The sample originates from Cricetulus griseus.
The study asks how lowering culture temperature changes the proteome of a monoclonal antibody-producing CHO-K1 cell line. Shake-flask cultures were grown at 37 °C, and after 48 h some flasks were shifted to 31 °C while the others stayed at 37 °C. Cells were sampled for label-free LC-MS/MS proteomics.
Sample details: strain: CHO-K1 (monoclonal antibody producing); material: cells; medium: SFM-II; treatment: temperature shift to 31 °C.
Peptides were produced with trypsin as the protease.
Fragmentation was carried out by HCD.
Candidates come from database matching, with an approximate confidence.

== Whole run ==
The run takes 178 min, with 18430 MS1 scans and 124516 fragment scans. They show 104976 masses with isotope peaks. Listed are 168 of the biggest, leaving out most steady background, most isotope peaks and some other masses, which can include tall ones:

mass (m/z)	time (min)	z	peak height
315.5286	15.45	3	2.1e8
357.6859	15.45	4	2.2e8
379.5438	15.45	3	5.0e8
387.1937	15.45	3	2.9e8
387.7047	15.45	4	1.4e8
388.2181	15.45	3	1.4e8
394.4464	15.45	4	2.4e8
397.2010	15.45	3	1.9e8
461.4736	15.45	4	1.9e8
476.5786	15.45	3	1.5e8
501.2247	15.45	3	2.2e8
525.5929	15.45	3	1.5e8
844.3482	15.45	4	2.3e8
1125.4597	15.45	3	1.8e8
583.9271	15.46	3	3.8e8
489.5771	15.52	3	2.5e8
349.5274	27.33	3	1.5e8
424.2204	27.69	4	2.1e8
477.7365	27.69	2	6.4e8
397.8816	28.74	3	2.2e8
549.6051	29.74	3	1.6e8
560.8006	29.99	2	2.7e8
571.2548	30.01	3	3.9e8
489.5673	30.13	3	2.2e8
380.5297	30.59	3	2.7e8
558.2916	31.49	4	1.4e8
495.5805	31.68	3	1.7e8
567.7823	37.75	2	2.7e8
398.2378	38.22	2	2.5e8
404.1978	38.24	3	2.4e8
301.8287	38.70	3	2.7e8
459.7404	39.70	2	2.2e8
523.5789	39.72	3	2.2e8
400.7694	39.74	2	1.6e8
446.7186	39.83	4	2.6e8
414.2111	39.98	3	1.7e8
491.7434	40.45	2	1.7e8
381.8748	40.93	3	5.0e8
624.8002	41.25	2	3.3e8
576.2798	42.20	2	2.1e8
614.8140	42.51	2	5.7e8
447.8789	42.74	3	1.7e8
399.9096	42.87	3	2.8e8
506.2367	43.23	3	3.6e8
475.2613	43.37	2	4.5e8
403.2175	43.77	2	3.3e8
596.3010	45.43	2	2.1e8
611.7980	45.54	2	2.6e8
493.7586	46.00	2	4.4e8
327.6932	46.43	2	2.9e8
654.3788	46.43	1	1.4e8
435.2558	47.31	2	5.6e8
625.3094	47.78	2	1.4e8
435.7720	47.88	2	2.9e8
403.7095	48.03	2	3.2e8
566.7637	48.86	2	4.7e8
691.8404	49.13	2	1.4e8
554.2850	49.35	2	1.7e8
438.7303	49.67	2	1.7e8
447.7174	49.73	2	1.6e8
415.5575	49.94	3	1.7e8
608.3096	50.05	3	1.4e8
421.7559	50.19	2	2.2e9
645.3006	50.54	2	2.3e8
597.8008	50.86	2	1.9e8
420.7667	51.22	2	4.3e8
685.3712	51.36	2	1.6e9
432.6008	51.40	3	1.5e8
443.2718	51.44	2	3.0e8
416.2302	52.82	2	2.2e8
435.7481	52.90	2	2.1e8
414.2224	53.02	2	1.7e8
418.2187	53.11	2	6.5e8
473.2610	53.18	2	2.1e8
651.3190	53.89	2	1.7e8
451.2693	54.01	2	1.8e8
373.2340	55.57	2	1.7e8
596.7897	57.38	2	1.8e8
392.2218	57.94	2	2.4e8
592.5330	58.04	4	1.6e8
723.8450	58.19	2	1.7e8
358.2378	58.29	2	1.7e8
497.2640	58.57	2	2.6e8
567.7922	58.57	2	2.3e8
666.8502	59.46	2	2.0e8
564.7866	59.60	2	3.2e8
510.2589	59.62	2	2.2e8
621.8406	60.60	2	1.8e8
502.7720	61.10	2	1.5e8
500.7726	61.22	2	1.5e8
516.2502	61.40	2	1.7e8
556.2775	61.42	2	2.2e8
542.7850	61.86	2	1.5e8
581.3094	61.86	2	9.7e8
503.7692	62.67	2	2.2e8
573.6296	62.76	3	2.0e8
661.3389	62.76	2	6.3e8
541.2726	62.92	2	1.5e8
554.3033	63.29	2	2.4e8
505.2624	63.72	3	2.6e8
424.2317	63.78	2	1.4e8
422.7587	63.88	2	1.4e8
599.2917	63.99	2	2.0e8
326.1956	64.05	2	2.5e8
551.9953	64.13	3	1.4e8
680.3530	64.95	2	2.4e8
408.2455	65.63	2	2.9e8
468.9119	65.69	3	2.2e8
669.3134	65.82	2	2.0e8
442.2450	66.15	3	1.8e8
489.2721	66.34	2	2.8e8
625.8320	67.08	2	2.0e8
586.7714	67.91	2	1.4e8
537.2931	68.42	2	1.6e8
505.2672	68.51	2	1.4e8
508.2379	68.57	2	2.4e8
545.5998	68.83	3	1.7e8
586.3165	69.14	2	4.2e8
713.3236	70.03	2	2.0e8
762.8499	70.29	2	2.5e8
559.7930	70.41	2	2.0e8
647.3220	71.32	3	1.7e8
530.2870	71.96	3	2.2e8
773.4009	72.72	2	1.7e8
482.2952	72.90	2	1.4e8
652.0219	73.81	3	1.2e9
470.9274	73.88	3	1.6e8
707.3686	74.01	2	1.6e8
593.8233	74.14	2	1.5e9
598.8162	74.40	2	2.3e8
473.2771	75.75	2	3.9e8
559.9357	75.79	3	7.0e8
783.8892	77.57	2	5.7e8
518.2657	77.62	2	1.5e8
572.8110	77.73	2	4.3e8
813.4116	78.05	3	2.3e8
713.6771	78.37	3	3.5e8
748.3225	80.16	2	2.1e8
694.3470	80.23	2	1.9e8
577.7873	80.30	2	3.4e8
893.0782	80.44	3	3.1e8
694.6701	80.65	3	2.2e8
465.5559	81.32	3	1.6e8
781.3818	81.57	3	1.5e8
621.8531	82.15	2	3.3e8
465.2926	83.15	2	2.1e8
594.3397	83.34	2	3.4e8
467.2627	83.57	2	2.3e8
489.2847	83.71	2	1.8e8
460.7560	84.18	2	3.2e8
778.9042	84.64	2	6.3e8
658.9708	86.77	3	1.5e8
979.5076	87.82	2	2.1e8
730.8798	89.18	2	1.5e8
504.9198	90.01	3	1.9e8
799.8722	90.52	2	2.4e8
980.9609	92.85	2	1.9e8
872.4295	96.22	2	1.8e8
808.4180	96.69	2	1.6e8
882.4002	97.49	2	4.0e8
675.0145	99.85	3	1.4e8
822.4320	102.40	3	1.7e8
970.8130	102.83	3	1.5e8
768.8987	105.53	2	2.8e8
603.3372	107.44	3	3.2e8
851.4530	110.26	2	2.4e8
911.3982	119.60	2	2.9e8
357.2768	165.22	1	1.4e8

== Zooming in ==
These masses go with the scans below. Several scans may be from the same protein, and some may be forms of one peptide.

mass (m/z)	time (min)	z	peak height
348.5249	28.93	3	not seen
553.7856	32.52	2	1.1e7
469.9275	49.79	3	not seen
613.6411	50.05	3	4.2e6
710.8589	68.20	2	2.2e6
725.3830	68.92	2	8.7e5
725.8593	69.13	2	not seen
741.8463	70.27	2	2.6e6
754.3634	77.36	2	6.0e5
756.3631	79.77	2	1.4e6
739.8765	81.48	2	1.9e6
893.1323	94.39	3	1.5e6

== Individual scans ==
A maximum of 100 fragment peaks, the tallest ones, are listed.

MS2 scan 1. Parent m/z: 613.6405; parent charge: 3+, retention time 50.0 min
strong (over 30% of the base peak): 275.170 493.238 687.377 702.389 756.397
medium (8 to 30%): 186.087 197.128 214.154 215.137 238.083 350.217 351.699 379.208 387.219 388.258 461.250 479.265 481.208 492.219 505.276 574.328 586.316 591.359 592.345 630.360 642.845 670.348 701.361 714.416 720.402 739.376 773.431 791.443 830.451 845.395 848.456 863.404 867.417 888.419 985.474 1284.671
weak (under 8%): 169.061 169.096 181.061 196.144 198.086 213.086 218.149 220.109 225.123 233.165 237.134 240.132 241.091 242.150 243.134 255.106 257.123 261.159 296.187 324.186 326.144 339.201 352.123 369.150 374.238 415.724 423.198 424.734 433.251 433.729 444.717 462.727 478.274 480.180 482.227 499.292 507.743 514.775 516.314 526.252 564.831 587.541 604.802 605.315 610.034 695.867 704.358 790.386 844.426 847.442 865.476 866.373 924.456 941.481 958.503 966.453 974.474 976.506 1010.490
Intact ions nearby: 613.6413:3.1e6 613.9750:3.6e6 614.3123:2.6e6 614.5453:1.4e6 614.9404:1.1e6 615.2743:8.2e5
Peptide: unidentified

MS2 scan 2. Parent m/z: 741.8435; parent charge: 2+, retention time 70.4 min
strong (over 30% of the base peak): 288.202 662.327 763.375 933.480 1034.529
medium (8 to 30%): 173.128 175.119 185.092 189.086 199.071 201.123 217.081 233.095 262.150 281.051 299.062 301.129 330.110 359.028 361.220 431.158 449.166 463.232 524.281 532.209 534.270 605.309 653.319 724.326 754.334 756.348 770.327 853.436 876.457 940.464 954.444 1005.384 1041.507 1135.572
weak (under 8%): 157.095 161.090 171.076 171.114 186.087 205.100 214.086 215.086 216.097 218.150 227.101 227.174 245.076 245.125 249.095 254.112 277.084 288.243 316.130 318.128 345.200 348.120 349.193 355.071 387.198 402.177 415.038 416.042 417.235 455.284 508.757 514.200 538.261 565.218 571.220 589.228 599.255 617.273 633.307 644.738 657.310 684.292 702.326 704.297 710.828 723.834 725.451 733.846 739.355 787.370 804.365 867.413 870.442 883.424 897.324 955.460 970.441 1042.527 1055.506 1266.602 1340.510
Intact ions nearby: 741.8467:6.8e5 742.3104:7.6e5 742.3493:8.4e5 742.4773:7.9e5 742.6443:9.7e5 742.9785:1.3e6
Peptide: DTMTTGLTGAANMAK, probability 99%
Ion assignments: 189.09 -> a2; 199.07 -> b2-H2O; 201.12 -> y2-NH3; 217.08 -> b2; 218.15 -> y2; 330.11 -> b3-H2O; 348.12 -> b3; 349.19 -> y3; 431.16 -> b4-H2O; 449.17 -> b4; 463.23 -> y4; 508.76 -> y11-H2O++; 532.21 -> b5-H2O; 534.27 -> y5; 589.23 -> b6-H2O; 605.31 -> y6; 662.33 -> y7; 763.38 -> y8; 876.46 -> y9; 933.48 -> y10; 1034.53 -> y11; 1135.57 -> y12; 1266.60 -> y13

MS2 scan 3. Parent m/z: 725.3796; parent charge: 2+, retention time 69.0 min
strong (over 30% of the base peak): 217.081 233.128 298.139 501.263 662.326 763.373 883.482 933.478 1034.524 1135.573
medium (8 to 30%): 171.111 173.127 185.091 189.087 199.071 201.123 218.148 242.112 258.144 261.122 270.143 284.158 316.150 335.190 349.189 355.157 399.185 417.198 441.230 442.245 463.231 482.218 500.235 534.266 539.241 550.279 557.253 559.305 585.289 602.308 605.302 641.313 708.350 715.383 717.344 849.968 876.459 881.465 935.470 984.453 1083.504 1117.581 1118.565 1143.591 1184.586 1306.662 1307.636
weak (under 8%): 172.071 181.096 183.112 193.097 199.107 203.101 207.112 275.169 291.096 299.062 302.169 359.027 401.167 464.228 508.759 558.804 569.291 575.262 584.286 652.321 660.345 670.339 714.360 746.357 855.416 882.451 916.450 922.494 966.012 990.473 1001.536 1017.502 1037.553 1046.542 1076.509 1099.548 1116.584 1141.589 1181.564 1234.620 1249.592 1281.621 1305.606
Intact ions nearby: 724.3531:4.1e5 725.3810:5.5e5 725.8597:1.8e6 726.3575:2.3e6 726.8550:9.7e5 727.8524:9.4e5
Peptide: DTVVTGLTGAANMAK picked at isotope +1, probability 90%
Ion assignments: 171.11 -> int GL; 189.09 -> a2; 199.07 -> b2-H2O; 201.12 -> y2-NH3; 217.08 -> b2; 218.15 -> y2; 258.14 -> int VTG; 298.14 -> b3-H2O; 316.15 -> b3; 349.19 -> y3; 463.23 -> y4; 508.76 -> y11-H2O++; 534.27 -> y5; 605.30 -> y6; 662.33 -> y7; 763.37 -> y8; 876.46 -> y9; 916.45 -> y10-NH3; 933.48 -> y10; 1017.50 -> y11-NH3; 1034.52 -> y11

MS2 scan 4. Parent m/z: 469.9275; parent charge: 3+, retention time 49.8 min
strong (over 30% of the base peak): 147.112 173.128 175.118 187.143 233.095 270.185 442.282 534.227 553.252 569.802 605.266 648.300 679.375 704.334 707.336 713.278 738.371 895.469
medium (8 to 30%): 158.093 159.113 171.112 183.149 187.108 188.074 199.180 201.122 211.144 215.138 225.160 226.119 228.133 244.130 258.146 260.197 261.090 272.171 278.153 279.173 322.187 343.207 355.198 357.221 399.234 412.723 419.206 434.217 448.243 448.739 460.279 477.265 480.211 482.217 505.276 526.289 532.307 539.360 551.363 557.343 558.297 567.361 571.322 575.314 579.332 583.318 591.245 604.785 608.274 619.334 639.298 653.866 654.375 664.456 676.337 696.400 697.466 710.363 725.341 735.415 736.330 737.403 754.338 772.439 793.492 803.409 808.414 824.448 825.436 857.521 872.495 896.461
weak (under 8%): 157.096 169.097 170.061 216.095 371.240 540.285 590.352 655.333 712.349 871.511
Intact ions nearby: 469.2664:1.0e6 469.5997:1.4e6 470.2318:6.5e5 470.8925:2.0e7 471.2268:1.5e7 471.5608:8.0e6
Peptide: GLVSGVASSAHAVPR, probability 99%
Ion assignments: 158.09 -> y1-NH3; 171.11 -> b2; 175.12 -> y1; 270.19 -> b3; 272.17 -> y2; 371.24 -> y3; 412.72 -> y8++; 442.28 -> y4; 448.24 -> y9++; 526.29 -> y11++; 569.80 -> y12++; 579.33 -> y5; 619.33 -> y13++; 737.40 -> y7; 824.45 -> y8; 895.47 -> y9
Probable second peptide in the scan: RFDDAVVQSDMK/3 at m/z 470.89, with 147.11 -> y1; 278.15 -> y2; 419.21 -> b3; 480.21 -> y4; 534.23 -> b4; 605.27 -> b5; 608.27 -> y5; 704.33 -> b6; 707.34 -> y6; 803.41 -> b7

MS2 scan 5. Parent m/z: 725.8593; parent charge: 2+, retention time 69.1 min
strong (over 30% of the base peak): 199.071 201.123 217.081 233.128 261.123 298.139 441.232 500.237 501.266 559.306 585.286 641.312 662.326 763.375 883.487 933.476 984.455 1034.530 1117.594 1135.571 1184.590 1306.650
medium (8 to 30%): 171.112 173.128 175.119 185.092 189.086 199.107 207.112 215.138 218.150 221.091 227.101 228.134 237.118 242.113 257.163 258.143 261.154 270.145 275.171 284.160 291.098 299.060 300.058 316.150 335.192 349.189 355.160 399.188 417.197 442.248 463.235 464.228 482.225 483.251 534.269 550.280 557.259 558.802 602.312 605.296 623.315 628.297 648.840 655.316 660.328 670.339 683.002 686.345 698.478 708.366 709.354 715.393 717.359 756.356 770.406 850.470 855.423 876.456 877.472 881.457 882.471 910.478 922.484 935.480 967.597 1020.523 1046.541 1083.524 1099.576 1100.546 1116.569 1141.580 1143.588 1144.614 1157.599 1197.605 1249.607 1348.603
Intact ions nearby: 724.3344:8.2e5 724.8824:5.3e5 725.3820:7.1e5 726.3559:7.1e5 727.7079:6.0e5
Peptide: DTVTTGLTGAANMAK, probability 99%
Ion assignments: 189.09 -> a2; 199.07 -> b2-H2O; 201.12 -> y2-NH3; 217.08 -> b2; 218.15 -> y2; 298.14 -> b3-H2O; 316.15 -> b3; 349.19 -> y3; 399.19 -> b4-H2O; 417.20 -> b4; 463.24 -> y4; 500.24 -> b5-H2O; 534.27 -> y5; 557.26 -> b6-H2O; 605.30 -> y6; 662.33 -> y7; 670.34 -> b7-H2O; 717.36 -> parent-NH3++; 763.38 -> y8; 876.46 -> y9; 933.48 -> y10; 1034.53 -> y11; 1135.57 -> y12

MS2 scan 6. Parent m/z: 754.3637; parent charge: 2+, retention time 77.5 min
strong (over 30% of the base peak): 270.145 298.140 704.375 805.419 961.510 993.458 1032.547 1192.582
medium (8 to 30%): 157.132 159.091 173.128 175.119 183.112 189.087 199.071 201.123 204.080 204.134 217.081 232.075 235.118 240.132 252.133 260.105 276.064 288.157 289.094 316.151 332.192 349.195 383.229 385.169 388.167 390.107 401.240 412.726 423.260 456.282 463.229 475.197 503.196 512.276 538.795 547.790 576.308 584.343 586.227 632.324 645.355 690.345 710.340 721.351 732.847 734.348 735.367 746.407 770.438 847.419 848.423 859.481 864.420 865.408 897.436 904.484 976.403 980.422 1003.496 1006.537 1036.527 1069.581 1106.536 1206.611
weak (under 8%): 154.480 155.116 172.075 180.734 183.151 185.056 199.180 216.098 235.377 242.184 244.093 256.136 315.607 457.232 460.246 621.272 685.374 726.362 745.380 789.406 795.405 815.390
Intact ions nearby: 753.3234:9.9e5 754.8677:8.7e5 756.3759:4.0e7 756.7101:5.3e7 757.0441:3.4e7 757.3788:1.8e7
Peptide: DTVC(cam)AGVTGAINMAK, probability 99%
Ion assignments: 189.09 -> a2; 199.07 -> b2-H2O; 201.12 -> y2-NH3; 217.08 -> b2; 288.16 -> a3; 289.09 -> int C(cam)AG; 298.14 -> b3-H2O; 316.15 -> b3; 349.20 -> y3; 388.17 -> int VC(cam)AG; 463.23 -> y4; 576.31 -> y5; 586.23 -> b6-H2O; 704.38 -> y7; 805.42 -> y8; 904.48 -> y9; 961.51 -> y10; 1032.55 -> y11; 1192.58 -> y12

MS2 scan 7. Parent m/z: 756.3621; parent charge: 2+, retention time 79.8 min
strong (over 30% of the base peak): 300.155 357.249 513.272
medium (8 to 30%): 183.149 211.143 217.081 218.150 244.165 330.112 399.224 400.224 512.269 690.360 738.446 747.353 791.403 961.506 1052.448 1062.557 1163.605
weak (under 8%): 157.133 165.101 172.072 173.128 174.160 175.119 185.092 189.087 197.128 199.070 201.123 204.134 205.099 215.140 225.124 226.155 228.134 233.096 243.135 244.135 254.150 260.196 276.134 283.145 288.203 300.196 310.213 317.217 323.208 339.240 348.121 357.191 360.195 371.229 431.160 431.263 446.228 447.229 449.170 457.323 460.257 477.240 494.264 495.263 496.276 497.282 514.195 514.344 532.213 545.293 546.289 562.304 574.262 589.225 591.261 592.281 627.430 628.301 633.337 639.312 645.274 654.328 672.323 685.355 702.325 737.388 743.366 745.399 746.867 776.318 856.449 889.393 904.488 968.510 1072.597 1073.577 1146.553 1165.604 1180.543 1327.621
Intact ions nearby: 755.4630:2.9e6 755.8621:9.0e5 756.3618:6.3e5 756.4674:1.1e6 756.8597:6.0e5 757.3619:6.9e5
Peptide: DTMTTGLTGAMNVAK picked at isotope +1, probability 99%
Ion assignments: 189.09 -> a2; 199.07 -> b2-H2O; 201.12 -> y2-NH3; 217.08 -> b2; 218.15 -> y2; 300.20 -> y3-NH3; 317.22 -> y3; 330.11 -> b3-H2O; 348.12 -> b3; 431.16 -> b4-H2O; 431.26 -> y4; 449.17 -> b4; 532.21 -> b5-H2O; 562.30 -> y5; 589.23 -> b6-H2O; 633.34 -> y6; 639.31 -> y13-NH3++; 690.36 -> y7; 746.87 -> parent-H2O++; 747.35 -> parent-NH3++; 791.40 -> y8; 904.49 -> y9; 961.51 -> y10; 1062.56 -> y11; 1163.61 -> y12

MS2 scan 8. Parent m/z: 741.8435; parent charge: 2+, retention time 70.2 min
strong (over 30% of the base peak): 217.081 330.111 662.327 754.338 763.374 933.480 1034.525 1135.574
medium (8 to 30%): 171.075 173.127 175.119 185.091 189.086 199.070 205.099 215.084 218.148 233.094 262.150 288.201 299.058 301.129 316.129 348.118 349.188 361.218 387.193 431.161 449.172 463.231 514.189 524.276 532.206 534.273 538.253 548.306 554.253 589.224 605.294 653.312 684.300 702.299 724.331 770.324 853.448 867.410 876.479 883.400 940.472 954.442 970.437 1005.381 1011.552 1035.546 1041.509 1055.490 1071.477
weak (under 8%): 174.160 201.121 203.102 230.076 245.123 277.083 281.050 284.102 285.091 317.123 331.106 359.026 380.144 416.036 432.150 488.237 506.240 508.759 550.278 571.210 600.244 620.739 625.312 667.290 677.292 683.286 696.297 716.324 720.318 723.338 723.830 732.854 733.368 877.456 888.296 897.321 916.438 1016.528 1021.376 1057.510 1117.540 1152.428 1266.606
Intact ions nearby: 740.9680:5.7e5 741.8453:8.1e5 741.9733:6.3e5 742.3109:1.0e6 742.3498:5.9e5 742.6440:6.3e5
The same precursor as scan 2 and at about the same time. Shared peaks include scan 2's y4, y5, y7, y8, y10, y11, y12 and y13.
Peptide: DTMTTGLTGAANMAK, probability 99%
Ion assignments: 185.09 -> int TT-H2O; 189.09 -> a2; 199.07 -> b2-H2O; 201.12 -> y2-NH3; 203.10 -> int TT; 205.10 -> int TM-CO; 215.08 -> int TM-H2O; 217.08 -> b2; 218.15 -> y2; 233.09 -> int TM; 330.11 -> b3-H2O; 348.12 -> b3; 349.19 -> y3; 431.16 -> b4-H2O; 449.17 -> b4; 463.23 -> y4; 508.76 -> y11-H2O++; 532.21 -> b5-H2O; 534.27 -> y5; 589.22 -> b6-H2O; 662.33 -> y7; 702.30 -> b7-H2O; 720.32 -> b7; 763.37 -> y8; 933.48 -> y10; 1016.53 -> y11-H2O; 1034.53 -> y11; 1135.57 -> y12; 1266.61 -> y13

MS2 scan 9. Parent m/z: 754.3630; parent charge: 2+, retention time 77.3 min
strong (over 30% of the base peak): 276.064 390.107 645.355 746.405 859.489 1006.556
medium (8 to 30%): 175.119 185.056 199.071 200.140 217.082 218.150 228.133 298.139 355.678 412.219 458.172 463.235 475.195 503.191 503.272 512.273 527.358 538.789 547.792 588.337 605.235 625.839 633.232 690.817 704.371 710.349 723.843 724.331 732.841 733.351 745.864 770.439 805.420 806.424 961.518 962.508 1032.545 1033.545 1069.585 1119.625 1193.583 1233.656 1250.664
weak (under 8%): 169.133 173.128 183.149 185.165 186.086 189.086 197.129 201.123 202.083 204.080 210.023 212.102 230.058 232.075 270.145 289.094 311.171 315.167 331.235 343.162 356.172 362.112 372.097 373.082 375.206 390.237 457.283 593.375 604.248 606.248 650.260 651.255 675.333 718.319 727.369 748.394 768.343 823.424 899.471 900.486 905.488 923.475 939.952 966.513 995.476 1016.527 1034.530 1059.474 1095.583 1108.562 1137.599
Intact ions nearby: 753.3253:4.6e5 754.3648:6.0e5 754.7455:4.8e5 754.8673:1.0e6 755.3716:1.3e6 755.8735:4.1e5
The same precursor as scan 6 and at about the same time. Shared peaks include that scan's b2, y4, y7, y8, y10 and y11.
Peptide: DTVC(cam)AGVTGAINMAK, probability 90%
Ion assignments: 189.09 -> a2; 199.07 -> b2-H2O; 200.14 -> y2-H2O; 201.12 -> y2-NH3; 217.08 -> b2; 218.15 -> y2; 298.14 -> b3-H2O; 458.17 -> b4-H2O; 463.24 -> y4; 604.25 -> b6; 704.37 -> y7; 745.86 -> parent-NH3++; 805.42 -> y8; 961.52 -> y10; 1032.55 -> y11

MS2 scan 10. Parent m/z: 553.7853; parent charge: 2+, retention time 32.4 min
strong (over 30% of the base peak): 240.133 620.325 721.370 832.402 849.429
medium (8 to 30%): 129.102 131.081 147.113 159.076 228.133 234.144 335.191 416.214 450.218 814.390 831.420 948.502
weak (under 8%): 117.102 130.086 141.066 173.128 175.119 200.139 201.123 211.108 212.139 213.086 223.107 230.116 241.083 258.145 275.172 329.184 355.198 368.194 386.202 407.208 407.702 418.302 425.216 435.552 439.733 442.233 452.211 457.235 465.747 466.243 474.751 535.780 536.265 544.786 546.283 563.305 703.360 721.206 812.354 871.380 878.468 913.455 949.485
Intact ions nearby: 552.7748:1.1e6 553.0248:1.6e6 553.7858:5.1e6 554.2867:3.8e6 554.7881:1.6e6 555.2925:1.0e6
Peptide: GTVQTGLDTSK, probability 99%
Ion assignments: 129.10 -> y1-H2O; 130.09 -> y1-NH3; 131.08 -> a2; 141.07 -> b2-H2O; 147.11 -> y1; 159.08 -> b2; 173.13 -> int TV-CO; 200.14 -> int VQ-CO; 201.12 -> int TV; 228.13 -> int VQ; 234.14 -> y2; 240.13 -> b3-H2O; 258.15 -> b3; 329.18 -> int TVQ; 335.19 -> y3; 368.19 -> b4-H2O; 386.20 -> b4; 416.21 -> y8-H2O++; 425.22 -> y8++; 450.22 -> y4; 465.75 -> y9-H2O++; 466.24 -> y9-NH3++; 474.75 -> y9++; 544.79 -> parent-H2O++; 563.31 -> y5; 620.33 -> y6; 703.36 -> y7-H2O; 721.37 -> y7; 831.42 -> y8-H2O; 832.40 -> y8-NH3; 849.43 -> y8; 948.50 -> y9

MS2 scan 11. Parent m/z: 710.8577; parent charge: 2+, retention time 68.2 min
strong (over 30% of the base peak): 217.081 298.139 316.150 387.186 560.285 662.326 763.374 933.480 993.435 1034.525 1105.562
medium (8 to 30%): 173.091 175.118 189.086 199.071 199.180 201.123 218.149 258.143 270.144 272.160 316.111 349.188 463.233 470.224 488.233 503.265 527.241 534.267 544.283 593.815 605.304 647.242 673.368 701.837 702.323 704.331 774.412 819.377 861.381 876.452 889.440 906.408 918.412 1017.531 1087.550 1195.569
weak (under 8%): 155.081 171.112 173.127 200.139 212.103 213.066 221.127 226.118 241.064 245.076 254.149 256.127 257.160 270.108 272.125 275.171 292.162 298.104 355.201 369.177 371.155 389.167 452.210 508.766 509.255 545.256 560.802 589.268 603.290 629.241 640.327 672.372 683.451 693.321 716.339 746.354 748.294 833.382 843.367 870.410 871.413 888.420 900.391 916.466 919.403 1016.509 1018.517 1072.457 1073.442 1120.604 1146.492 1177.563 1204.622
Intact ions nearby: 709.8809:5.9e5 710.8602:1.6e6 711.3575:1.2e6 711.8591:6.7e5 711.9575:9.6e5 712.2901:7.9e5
Peptide: DTVATGLTGAANMAK, probability 99%
Ion assignments: 155.08 -> int AT-H2O; 171.11 -> int VA; 173.09 -> int AT; 189.09 -> a2; 199.07 -> b2-H2O; 200.14 -> y2-H2O; 201.12 -> y2-NH3; 217.08 -> b2; 218.15 -> y2; 254.15 -> int TVA-H2O; 272.16 -> int TVA; 298.14 -> b3-H2O; 316.15 -> b3; 349.19 -> y3; 369.18 -> b4-H2O; 387.19 -> b4; 463.23 -> y4; 470.22 -> b5-H2O; 488.23 -> b5; 508.77 -> y11-H2O++; 509.26 -> y11-NH3++; 527.24 -> b6-H2O; 534.27 -> y5; 544.28 -> y12-H2O++; 545.26 -> b6; 593.82 -> y13-H2O++; 605.30 -> y6; 640.33 -> b7-H2O; 662.33 -> y7; 763.37 -> y8; 876.45 -> y9; 933.48 -> y10; 1016.51 -> y11-H2O; 1034.53 -> y11; 1087.55 -> y12-H2O; 1105.56 -> y12; 1204.62 -> y13

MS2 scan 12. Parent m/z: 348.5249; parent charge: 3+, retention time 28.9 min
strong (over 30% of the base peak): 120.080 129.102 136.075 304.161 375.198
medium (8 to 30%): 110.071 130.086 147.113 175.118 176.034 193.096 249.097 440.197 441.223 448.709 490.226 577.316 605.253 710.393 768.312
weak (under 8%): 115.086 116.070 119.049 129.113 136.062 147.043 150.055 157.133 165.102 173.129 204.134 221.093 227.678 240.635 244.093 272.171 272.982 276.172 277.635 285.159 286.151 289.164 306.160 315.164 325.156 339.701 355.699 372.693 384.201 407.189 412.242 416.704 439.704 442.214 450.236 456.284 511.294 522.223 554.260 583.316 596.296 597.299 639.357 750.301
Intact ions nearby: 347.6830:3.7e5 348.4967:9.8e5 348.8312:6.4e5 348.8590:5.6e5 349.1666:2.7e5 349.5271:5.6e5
Peptide: GYIAQHLNK, probability 99%
Ion assignments: 110.07 -> imm. H; 129.10 -> y1-H2O; 130.09 -> y1-NH3; 136.08 -> imm. Y; 147.11 -> y1; 193.10 -> a2; 221.09 -> b2; 355.70 -> y6++; 412.24 -> y7++; 511.29 -> y4; 639.36 -> y5; 710.39 -> y6
Probable second peptide in the scan: FKYDDAER/3 at m/z 348.50, with 175.12 -> y1; 276.17 -> b2; 304.16 -> y2; 375.20 -> y3; 490.23 -> y4; 554.26 -> b4; 605.25 -> y5; 768.31 -> y6

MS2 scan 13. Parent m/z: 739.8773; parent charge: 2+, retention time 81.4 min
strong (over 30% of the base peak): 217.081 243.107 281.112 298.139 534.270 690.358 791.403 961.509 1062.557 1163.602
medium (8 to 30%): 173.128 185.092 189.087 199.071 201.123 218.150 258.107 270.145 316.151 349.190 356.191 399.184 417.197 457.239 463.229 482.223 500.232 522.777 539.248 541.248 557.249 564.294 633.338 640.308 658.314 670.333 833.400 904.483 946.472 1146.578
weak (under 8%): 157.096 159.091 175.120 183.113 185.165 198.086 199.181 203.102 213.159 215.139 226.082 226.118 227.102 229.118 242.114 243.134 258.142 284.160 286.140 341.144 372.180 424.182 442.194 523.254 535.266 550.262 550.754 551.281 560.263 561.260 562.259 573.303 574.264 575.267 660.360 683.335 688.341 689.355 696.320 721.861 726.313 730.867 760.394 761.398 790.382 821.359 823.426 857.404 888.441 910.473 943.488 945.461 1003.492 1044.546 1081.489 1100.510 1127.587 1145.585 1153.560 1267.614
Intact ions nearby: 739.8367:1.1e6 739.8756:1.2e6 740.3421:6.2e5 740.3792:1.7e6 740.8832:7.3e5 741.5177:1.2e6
Peptide: DTVTTGLTGVANMAK, probability 99%
Ion assignments: 157.10 -> int GV; 185.09 -> int TT-H2O; 189.09 -> a2; 199.07 -> b2-H2O; 201.12 -> y2-NH3; 203.10 -> int TT; 215.14 -> int LT; 217.08 -> b2; 218.15 -> y2; 258.14 -> int TGV; 298.14 -> b3-H2O; 316.15 -> b3; 349.19 -> y3; 399.18 -> b4-H2O; 417.20 -> b4; 463.23 -> y4; 500.23 -> b5-H2O; 522.78 -> y11-H2O++; 534.27 -> y5; 557.25 -> b6-H2O; 573.30 -> y12-H2O++; 575.27 -> b6; 633.34 -> y6; 670.33 -> b7-H2O; 688.34 -> b7; 690.36 -> y7; 730.87 -> parent-H2O++; 791.40 -> y8; 904.48 -> y9; 943.49 -> y10-H2O; 961.51 -> y10; 1044.55 -> y11-H2O; 1062.56 -> y11; 1145.59 -> y12-H2O; 1146.58 -> y12-NH3; 1163.60 -> y12

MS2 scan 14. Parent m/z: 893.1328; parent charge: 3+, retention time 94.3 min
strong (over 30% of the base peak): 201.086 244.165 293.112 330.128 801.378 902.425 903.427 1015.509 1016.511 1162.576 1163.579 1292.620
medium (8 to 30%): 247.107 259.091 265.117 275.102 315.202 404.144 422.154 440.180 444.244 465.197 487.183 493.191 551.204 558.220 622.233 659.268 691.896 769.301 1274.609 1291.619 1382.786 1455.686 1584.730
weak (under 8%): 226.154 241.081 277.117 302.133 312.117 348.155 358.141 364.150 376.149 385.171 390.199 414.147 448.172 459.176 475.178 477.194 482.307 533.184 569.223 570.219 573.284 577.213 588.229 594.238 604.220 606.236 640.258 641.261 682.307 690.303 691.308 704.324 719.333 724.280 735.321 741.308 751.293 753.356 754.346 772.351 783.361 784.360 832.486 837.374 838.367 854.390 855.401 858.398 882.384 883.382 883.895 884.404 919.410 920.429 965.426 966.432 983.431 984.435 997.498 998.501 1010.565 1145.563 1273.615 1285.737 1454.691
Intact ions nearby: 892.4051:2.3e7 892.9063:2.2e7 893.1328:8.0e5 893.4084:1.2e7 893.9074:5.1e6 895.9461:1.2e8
Peptide: DTGPATDPTGTPALPPLGATNLHPIPR, probability 60% / something unlisted, probability 40%
Ion assignments: 482.31 -> y4; 640.26 -> b7-H2O; 691.90 -> y13++; 832.49 -> y16++; 1010.57 -> y20++; 1285.74 -> y12; 1382.79 -> y13
Probable second peptide in the scan: AEEYEFLTPMEEAPK/2 at m/z 892.40, with 201.09 -> b2; 244.17 -> y2; 315.20 -> y3; 330.13 -> b3; 444.24 -> y4; 493.19 -> b4; 573.28 -> y5; 622.23 -> b5; 704.32 -> y6; 769.30 -> b6; 801.38 -> y7; 882.38 -> b7; 902.43 -> y8; 983.43 -> b8; 1015.51 -> y9; 1162.58 -> y10; 1291.62 -> y11; 1454.69 -> y12

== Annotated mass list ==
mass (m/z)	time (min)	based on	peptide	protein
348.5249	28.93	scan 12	GYIAQHLNK	Ndufaf5
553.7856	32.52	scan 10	GTVQTGLDTSK	Plin4
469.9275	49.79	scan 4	GLVSGVASSAHAVPR	Plin4
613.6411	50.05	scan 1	no label	-
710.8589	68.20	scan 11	DTVATGLTGAANMAK	Plin4
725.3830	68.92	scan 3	DTVVTGLTGAANMAK picked at isotope +1	Plin4
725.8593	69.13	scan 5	DTVTTGLTGAANMAK	Plin4
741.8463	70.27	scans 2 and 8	DTMTTGLTGAANMAK	Plin4
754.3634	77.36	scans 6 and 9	DTVC(cam)AGVTGAINMAK	Plin4
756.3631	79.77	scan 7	DTMTTGLTGAMNVAK picked at isotope +1	Plin4
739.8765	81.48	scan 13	DTVTTGLTGVANMAK	Plin4
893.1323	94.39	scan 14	DTGPATDPTGTPALPPLGATNLHPIPR (uncertain)	Plin4, if the peptide is right

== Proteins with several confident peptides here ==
- Scans 2, 3, 4, 5, 6, 7, 8, 9, 10, 11 and 13: 9 peptides of Perilipin-4 (Plin4, A0A3L7HKZ8). These scans cover residues 181-191, 199-213, 232-246, 331-345, 430-444, 628-642, 661-675, 925-939 and 1168-1182 of its 1416 residues. Scan 14 may belong here too.